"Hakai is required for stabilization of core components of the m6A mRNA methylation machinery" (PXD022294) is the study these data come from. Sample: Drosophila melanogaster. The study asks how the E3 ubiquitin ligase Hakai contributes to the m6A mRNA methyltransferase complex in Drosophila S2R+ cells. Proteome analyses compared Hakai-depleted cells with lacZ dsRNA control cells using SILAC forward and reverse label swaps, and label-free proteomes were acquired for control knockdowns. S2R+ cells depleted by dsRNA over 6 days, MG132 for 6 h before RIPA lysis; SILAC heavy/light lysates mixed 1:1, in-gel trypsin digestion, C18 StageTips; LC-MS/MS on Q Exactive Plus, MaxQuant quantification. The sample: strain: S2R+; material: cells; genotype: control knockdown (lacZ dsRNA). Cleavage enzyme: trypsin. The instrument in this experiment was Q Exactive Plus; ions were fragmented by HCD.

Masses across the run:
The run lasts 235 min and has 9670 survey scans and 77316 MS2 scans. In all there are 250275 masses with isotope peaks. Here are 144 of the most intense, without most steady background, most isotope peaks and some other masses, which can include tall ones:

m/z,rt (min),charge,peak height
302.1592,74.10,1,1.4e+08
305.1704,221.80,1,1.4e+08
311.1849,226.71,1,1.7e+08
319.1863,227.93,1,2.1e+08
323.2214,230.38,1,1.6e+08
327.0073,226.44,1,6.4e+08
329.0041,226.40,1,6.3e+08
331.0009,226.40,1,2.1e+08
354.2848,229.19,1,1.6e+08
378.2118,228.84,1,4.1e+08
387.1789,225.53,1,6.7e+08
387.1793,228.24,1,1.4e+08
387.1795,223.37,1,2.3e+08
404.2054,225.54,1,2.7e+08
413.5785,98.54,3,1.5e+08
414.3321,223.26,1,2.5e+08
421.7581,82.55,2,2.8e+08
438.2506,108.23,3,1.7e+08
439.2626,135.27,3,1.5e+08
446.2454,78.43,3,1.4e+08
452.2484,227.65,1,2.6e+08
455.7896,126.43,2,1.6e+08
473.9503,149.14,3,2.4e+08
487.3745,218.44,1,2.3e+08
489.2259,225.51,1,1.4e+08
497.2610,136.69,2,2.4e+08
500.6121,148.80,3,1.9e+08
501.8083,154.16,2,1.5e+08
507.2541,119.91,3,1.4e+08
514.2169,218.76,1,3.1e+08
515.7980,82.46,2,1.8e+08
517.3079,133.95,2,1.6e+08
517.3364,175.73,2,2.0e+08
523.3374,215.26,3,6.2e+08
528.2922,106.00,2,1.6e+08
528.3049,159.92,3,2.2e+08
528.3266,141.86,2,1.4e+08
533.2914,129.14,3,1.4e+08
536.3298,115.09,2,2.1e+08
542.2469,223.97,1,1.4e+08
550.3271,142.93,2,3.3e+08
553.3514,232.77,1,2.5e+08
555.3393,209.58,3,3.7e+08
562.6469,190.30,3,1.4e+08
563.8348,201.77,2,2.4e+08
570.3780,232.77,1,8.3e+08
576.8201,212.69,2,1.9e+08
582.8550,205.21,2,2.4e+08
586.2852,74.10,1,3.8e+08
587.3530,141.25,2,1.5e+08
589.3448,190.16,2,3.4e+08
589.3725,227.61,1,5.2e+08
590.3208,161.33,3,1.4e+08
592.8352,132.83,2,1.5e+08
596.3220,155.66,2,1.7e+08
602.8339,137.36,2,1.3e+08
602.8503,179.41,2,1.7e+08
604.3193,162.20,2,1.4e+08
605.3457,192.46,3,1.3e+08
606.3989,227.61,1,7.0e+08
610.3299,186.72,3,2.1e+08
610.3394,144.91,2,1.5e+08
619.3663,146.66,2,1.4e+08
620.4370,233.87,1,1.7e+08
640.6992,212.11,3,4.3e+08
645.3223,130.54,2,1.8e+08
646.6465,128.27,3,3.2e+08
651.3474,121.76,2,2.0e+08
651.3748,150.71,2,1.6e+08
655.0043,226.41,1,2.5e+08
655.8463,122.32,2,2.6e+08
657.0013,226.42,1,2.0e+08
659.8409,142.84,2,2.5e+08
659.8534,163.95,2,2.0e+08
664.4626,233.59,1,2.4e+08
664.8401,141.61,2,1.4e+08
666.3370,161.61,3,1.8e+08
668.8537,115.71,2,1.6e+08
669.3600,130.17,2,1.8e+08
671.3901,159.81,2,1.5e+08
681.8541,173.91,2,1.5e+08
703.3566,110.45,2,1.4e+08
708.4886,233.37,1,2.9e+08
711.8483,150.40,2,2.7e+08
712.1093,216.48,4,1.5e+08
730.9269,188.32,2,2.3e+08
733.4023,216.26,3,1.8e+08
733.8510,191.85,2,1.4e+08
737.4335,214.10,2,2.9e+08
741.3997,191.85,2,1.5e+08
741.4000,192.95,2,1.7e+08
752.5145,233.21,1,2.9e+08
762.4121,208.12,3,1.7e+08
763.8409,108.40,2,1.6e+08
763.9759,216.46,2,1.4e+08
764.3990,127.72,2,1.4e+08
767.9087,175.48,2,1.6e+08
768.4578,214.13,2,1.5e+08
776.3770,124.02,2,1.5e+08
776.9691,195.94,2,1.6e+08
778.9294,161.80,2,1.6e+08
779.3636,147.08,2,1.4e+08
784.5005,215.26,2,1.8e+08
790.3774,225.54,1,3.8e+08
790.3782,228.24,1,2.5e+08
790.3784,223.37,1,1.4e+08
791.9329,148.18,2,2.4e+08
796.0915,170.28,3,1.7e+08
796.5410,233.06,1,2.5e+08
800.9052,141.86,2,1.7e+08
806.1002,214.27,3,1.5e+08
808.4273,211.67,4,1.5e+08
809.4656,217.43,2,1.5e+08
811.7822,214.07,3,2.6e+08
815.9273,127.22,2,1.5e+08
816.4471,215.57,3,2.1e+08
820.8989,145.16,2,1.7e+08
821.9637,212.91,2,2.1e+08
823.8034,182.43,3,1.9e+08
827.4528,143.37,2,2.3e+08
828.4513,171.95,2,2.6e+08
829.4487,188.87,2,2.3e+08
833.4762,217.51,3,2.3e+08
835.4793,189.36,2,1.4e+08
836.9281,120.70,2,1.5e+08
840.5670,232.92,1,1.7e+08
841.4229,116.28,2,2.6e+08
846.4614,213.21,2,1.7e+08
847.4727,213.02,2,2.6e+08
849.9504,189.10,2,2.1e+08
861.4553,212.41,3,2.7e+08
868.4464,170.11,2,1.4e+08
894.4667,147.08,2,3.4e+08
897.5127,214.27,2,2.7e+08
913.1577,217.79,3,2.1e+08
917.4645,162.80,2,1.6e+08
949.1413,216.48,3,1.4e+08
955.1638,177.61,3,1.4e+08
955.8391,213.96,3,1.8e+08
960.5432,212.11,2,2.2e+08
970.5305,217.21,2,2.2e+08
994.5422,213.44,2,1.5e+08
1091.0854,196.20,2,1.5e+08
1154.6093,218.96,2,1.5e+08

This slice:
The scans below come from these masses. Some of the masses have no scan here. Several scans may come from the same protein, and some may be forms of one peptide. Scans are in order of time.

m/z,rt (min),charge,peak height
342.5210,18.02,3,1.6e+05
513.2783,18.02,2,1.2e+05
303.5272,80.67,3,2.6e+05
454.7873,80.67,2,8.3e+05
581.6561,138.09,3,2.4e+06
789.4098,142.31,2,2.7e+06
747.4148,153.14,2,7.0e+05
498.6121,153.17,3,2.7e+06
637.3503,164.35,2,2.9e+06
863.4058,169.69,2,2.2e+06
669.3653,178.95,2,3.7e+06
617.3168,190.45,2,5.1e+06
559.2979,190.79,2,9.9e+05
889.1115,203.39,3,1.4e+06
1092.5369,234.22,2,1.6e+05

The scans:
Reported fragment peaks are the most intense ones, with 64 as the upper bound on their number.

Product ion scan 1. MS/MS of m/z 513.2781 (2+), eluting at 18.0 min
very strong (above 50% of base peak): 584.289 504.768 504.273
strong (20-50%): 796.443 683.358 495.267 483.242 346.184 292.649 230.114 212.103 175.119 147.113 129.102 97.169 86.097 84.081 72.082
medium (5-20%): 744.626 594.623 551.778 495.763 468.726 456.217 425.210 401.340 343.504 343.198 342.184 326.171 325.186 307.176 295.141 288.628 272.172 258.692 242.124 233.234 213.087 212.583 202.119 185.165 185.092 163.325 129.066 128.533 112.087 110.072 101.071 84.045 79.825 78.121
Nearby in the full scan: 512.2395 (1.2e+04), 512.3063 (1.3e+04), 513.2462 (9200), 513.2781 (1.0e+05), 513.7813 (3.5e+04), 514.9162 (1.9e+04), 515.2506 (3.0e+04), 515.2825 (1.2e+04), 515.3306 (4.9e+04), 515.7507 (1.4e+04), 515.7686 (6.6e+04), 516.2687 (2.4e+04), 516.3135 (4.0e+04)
Peptide candidates:
* QTLVTHNGR 99%
Peak identities:
m/z 72.082: V immonium
m/z 84.045: Q-NH3 immonium
m/z 86.097: L/I immonium
m/z 101.071: a1
m/z 110.072: H immonium
m/z 112.087: R-NH3 immonium
m/z 175.119: y1
m/z 202.119: a2
m/z 212.103: b2-H2O
m/z 213.087: b2-NH3
m/z 230.114: b2
m/z 242.124: y4(2+)
m/z 292.649: y5(2+)
m/z 325.186: b3-H2O
m/z 326.171: b3-NH3
m/z 342.184: y6(2+)
m/z 343.198: b3
m/z 346.184: y3
m/z 483.242: y4
m/z 504.273: p-H2O(2+)
m/z 504.768: p-NH3(2+)
m/z 584.289: y5
m/z 683.358: y6
m/z 796.443: y7

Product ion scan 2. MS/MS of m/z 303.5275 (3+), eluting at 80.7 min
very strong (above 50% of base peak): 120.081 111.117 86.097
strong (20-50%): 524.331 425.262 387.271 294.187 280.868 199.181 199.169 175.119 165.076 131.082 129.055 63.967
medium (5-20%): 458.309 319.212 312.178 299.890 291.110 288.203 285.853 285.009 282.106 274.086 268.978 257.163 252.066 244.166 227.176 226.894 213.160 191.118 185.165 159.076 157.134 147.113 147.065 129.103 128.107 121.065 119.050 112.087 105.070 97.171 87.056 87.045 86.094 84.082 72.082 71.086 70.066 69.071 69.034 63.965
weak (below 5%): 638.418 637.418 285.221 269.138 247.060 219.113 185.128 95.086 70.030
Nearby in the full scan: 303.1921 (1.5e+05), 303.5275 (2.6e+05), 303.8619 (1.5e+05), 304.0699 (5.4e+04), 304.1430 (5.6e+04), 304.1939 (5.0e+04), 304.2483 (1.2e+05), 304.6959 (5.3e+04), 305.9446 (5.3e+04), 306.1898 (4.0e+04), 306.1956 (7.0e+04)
Peptide candidates:
* SALIVIHR 95%
Peak identities:
m/z 72.082: V immonium
m/z 86.097: L/I immonium
m/z 112.087: R-NH3 immonium
m/z 131.082: a2
m/z 159.076: b2
m/z 175.119: y1
m/z 244.166: a3
m/z 312.178: y2
m/z 319.212: y5(2+)
m/z 425.262: y3
m/z 524.331: y4
m/z 637.418: y5

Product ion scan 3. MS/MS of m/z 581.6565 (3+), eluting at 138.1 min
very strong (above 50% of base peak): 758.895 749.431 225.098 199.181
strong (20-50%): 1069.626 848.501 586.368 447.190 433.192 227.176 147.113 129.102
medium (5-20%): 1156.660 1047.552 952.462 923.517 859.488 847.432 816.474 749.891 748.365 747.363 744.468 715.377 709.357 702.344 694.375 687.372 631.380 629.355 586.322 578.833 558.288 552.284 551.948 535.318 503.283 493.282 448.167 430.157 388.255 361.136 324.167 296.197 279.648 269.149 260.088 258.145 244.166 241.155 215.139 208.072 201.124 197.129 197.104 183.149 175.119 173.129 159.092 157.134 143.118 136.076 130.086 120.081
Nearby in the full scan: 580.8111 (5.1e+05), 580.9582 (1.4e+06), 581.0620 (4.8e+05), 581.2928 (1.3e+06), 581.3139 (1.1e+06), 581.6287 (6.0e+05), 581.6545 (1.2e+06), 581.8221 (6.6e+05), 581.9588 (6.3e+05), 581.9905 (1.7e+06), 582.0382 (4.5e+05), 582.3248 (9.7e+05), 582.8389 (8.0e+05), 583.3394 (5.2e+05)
Peptide candidates:
* LISGDTSPLDLKDLQK 99%
Peak identities:
m/z 129.102: y1-H2O
m/z 130.086: y1-NH3
m/z 147.113: y1
m/z 173.129: int. IS-CO
m/z 199.181: a2
m/z 201.124: int. IS
m/z 227.176: b2
m/z 258.145: y2-NH3
m/z 260.088: int. SGD
m/z 296.197: b3-H2O
m/z 361.136: int. SGDT
m/z 388.255: y3
m/z 503.283: y4
m/z 535.318: y9(2+)
m/z 578.833: y10(2+)
m/z 629.355: y11(2+)
m/z 631.380: y5
m/z 715.377: y13(2+)
m/z 744.468: y6
m/z 749.891: y14-H2O(2+)
m/z 758.895: y14(2+)
m/z 859.488: y7
m/z 1069.626: y9
m/z 1156.660: y10

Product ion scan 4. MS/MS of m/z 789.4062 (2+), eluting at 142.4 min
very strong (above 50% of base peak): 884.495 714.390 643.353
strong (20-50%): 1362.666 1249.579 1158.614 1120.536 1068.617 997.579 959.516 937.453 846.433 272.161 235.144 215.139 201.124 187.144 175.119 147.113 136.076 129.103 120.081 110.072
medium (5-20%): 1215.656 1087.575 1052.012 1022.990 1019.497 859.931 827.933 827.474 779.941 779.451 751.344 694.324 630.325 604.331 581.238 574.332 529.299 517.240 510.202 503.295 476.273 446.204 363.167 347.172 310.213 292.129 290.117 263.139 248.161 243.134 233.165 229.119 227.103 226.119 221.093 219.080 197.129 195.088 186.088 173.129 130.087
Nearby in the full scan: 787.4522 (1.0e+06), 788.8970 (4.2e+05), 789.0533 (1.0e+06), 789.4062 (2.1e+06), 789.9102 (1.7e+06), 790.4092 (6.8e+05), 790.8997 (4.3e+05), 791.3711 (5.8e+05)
Peptide candidates: unassigned

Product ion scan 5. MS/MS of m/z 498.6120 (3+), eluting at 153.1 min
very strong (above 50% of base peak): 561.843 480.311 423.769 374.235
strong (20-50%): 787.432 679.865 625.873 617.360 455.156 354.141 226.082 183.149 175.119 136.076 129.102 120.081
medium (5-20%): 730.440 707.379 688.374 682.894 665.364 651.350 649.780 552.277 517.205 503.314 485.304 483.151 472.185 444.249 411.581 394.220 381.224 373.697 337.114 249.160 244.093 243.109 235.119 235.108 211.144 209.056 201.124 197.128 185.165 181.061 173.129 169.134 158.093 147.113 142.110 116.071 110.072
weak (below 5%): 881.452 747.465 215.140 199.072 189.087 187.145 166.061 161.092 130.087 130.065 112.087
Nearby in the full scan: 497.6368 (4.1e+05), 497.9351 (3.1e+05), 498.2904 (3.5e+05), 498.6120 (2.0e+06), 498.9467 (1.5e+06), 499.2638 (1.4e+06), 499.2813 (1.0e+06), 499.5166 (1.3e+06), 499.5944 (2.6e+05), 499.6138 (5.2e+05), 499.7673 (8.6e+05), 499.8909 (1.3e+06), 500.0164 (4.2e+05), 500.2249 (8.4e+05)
Peptide candidates:
* ENQYLVGFVLRR 99%
Peak identities:
m/z 112.087: R-NH3 immonium
m/z 120.081: F immonium
m/z 136.076: Y immonium
m/z 158.093: y1-NH3
m/z 175.119: y1
m/z 226.082: b2-H2O
m/z 243.109: int. NQ
m/z 244.093: b2
m/z 354.141: b3-H2O
m/z 374.235: y6(2+)
m/z 423.769: y7(2+)
m/z 480.311: y8(2+)
m/z 517.205: b4-H2O
m/z 561.843: y9(2+)
m/z 617.360: y10-NH3(2+)
m/z 625.873: y10(2+)
m/z 651.350: b11-H2O(2+)
m/z 682.894: y11(2+)
m/z 730.440: y6-NH3
m/z 747.465: y6

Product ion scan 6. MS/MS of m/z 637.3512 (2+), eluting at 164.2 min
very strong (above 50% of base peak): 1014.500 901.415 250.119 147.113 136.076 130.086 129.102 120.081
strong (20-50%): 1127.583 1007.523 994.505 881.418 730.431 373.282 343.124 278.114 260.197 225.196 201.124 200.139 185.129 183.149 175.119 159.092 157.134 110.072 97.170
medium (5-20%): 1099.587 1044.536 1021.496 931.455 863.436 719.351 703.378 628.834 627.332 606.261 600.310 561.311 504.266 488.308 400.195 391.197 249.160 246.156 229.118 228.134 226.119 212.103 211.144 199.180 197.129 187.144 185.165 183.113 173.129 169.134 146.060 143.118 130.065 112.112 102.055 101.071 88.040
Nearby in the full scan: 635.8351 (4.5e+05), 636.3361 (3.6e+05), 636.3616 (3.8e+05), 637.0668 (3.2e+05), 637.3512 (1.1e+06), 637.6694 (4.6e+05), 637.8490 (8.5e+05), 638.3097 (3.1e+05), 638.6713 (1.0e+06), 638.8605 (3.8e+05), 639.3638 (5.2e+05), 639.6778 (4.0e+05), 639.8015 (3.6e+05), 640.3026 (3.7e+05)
Peptide candidates:
* RQDSLWDLIK 99%
Peak identities:
m/z 88.040: D immonium
m/z 101.071: Q immonium
m/z 129.102: y1-H2O
m/z 130.086: y1-NH3
m/z 147.113: y1
m/z 159.092: W immonium
m/z 260.197: y2
m/z 373.282: y3
m/z 400.195: b3
m/z 488.308: y4
m/z 600.310: b5
m/z 628.834: p-NH3(2+)
m/z 901.415: b7
m/z 1014.500: b8
m/z 1099.587: y9-H2O
m/z 1127.583: b9

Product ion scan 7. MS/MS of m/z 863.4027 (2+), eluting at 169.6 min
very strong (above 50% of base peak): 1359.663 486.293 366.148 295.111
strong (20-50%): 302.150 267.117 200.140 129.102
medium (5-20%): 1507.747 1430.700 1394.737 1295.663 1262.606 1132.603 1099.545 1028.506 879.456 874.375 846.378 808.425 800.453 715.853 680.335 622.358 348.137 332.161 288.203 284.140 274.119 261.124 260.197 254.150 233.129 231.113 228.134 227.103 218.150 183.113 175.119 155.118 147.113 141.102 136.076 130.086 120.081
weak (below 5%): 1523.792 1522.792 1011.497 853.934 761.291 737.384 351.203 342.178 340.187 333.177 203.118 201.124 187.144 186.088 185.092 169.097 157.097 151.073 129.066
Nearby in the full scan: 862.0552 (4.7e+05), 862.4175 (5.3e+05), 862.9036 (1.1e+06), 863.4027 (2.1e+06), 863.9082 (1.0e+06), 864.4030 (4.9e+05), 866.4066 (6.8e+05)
Peptide candidates:
* M(ox)FAPYAC(nem)GSGIPEIK picked at isotope +1 99%
Peak identities:
m/z 120.081: F immonium
m/z 129.102: y1-H2O
m/z 130.086: y1-NH3
m/z 136.076: Y immonium
m/z 141.102: int. AP-CO
m/z 147.113: y1
m/z 169.097: int. AP
m/z 227.103: int. PE
m/z 231.113: b2-CH4SO
m/z 233.129: int. PY-CO
m/z 260.197: y2
m/z 261.124: int. PY
m/z 267.117: a2
m/z 295.111: b2
m/z 302.150: b3-CH4SO
m/z 332.161: int. APY
m/z 340.187: int. IPE
m/z 348.137: b3-H2O
m/z 366.148: b3
m/z 486.293: y4
m/z 680.335: y12(2+)
m/z 715.853: y13(2+)
m/z 800.453: y8
m/z 1028.506: y9
m/z 1099.545: y10
m/z 1262.606: y11
m/z 1359.663: y12
m/z 1430.700: y13

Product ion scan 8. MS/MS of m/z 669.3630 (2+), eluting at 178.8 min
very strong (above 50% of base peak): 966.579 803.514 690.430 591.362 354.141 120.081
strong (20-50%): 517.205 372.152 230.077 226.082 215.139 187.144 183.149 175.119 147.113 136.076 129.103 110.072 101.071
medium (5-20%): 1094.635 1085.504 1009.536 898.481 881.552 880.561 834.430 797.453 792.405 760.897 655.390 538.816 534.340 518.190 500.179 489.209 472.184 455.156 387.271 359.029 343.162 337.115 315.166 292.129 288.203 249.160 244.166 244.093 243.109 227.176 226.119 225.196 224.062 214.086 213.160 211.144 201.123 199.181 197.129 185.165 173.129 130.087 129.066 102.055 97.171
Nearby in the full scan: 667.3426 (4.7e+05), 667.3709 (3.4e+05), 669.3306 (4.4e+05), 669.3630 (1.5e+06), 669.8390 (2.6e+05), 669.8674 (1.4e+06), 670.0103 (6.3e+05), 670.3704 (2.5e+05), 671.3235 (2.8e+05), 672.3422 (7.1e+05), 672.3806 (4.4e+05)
Relative to scan 5, this peptide measures about 156.10 Da lighter. Recurring here: scan 5's b2 and y1. Moved by the same mass: that scan's y6 to 591.362 (y5 here).
Peptide candidates:
* ENQYLVGFVLR 99%
Peak identities:
m/z 101.071: Q immonium
m/z 102.055: a1
m/z 120.081: F immonium
m/z 136.076: Y immonium
m/z 175.119: y1
m/z 185.165: int. LV-CO
m/z 213.160: int. LV
m/z 226.082: b2-H2O
m/z 243.109: int. NQ
m/z 244.093: b2
m/z 288.203: y2
m/z 292.129: int. QY
m/z 354.141: b3-H2O
m/z 372.152: b3
m/z 387.271: y3
m/z 517.205: b4-H2O
m/z 518.190: b4-NH3
m/z 534.340: y4
m/z 591.362: y5
m/z 690.430: y6
m/z 803.514: y7
m/z 966.579: y8
m/z 1094.635: y9

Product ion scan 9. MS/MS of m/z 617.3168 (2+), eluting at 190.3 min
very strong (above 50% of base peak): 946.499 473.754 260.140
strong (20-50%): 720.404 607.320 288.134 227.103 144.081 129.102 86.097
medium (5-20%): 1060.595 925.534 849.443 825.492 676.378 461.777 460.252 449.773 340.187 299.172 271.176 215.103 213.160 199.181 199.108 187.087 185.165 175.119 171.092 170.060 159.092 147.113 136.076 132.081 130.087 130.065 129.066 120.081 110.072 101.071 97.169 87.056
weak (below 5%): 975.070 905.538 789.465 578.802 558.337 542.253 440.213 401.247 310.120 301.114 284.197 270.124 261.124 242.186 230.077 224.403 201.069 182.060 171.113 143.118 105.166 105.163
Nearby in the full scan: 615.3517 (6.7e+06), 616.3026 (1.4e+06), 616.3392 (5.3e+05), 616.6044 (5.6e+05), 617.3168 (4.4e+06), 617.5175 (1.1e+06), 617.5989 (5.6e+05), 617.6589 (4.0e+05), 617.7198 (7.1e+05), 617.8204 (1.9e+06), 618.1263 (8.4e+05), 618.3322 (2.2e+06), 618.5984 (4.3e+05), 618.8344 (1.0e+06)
Peptide candidates:
* TWPEIFGLDR 99%
Peak identities:
m/z 86.097: L/I immonium
m/z 120.081: F immonium
m/z 143.118: int. GL-CO
m/z 159.092: W immonium
m/z 171.113: int. GL
m/z 175.119: y1
m/z 199.108: int. PE-CO
m/z 227.103: int. PE
m/z 260.140: a2
m/z 270.124: b2-H2O
m/z 288.134: b2
m/z 340.187: int. PEI
m/z 460.252: y4
m/z 473.754: y8(2+)
m/z 607.320: y5
m/z 720.404: y6
m/z 849.443: y7
m/z 946.499: y8

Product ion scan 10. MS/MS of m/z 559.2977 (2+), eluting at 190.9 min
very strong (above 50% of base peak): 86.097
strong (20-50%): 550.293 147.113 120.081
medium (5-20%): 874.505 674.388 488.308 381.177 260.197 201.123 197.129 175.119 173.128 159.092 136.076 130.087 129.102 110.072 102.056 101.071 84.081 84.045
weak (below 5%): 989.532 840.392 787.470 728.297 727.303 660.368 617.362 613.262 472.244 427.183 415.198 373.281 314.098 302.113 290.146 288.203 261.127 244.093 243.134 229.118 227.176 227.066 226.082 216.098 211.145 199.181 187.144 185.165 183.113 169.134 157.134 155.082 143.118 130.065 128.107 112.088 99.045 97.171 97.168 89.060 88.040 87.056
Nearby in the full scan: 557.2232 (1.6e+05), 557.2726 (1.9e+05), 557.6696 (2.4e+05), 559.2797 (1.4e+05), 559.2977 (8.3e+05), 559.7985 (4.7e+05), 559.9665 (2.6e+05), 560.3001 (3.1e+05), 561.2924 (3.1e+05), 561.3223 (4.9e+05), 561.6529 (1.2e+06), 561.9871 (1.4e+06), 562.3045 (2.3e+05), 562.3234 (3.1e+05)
Relative to scan 6, the neutral mass is about 156.11 Da lighter. Shared peaks include that scan's y1, y2, y3 and y4. Shifted by that mass: scan 6's b3 to 244.093 (b2 here).
Peptide candidates:
* QDSLWDLIK 99%
Peak identities:
m/z 84.045: Q-NH3 immonium
m/z 84.081: K-NH3 immonium
m/z 86.097: L/I immonium
m/z 88.040: D immonium
m/z 101.071: a1
m/z 129.102: y1-H2O
m/z 130.087: y1-NH3
m/z 147.113: y1
m/z 159.092: W immonium
m/z 173.128: int. SL-CO
m/z 183.113: int. SL-H2O
m/z 199.181: int. LI-CO
m/z 201.123: int. SL
m/z 216.098: a2
m/z 226.082: b2-H2O
m/z 227.066: b2-NH3
m/z 227.176: int. LI
m/z 229.118: int. DL
m/z 244.093: b2
m/z 260.197: y2
m/z 302.113: int. WD
m/z 314.098: b3-NH3
m/z 373.281: y3
m/z 415.198: int. LWD
m/z 427.183: b4-NH3
m/z 488.308: y4
m/z 550.293: p-H2O(2+)
m/z 613.262: b5-NH3
m/z 674.388: y5
m/z 727.303: b6-H2O
m/z 787.470: y6
m/z 840.392: b7-H2O
m/z 874.505: y7
m/z 989.532: y8

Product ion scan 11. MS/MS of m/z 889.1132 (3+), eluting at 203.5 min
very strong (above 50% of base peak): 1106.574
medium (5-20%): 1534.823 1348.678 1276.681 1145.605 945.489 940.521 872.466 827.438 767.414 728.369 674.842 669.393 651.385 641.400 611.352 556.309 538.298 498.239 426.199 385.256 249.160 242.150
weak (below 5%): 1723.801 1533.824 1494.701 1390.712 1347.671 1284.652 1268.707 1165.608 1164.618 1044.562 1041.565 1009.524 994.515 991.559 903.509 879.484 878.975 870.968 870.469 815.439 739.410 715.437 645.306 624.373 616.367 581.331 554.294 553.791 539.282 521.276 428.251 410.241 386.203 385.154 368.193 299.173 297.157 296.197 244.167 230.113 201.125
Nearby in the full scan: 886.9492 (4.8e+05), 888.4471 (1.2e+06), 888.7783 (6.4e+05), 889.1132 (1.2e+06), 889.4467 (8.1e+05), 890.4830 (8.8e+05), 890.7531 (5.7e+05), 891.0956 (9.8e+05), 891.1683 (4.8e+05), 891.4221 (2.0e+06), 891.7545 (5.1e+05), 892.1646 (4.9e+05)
Peptide candidates:
* RNETLNVITQDSM(ox)TVDDVENLLK picked at isotope +2 99%
Peak identities:
m/z 244.167: y4(2+)
m/z 616.367: y5
m/z 715.437: y6
m/z 728.369: b6
m/z 827.438: b7
m/z 940.521: b8
m/z 945.489: y8
m/z 1041.565: b9
m/z 1044.562: y9
m/z 1145.605: y10
m/z 1284.652: b11
m/z 1494.701: y13
m/z 1723.801: y15

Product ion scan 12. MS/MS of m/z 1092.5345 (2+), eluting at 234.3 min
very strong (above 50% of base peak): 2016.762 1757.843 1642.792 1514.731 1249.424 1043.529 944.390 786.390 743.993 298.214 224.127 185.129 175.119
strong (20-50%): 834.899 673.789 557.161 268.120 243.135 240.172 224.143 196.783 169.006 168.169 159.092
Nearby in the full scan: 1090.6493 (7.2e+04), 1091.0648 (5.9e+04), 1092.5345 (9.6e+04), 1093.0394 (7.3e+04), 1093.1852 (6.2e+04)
Peptide candidates: no reliable match

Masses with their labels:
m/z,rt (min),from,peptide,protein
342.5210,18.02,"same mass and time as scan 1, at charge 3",QTLVTHNGR,Chloride channel protein (C9QP60)
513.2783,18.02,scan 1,QTLVTHNGR,Chloride channel protein (C9QP60)
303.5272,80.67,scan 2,SALIVIHR,Ubiquitin-protein ligase E3B (Q9VSS9)
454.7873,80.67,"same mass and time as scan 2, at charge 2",SALIVIHR,Ubiquitin-protein ligase E3B (Q9VSS9)
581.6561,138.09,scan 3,LISGDTSPLDLKDLQK,Ubiquitin-protein ligase E3B (Q9VSS9)
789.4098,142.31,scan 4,unlabelled,-
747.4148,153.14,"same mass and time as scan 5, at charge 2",ENQYLVGFVLRR,Chloride channel protein (C9QP60)
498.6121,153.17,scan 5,ENQYLVGFVLRR,Chloride channel protein (C9QP60)
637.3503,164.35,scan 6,RQDSLWDLIK,Chloride channel protein (C9QP60)
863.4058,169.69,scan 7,M(ox)FAPYAC(nem)GSGIPEIK picked at isotope +1,Chloride channel protein (C9QP60)
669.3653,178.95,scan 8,ENQYLVGFVLR,Chloride channel protein (C9QP60)
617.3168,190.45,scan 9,TWPEIFGLDR,Chloride channel protein (C9QP60)
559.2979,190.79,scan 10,QDSLWDLIK,Chloride channel protein (C9QP60)
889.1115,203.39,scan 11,RNETLNVITQDSM(ox)TVDDVENLLK picked at isotope +2,Chloride channel protein (C9QP60)
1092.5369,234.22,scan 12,unlabelled,-

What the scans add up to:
- Scans 1, 5, 6, 7, 8, 9, 10 and 11: 8 peptides of Chloride channel protein (CG5284-RB, C9QP60). These scans cover residues 190-199, 270-279, 309-323, 739-761, 775-786 and 857-865 of its 893 residues.
- Scans 2 and 3: 2 peptides of Ubiquitin-protein ligase E3B (NM_140022.1, Q9VSS9). These scans cover residues 691-698 and 933-948 of its 1078 residues.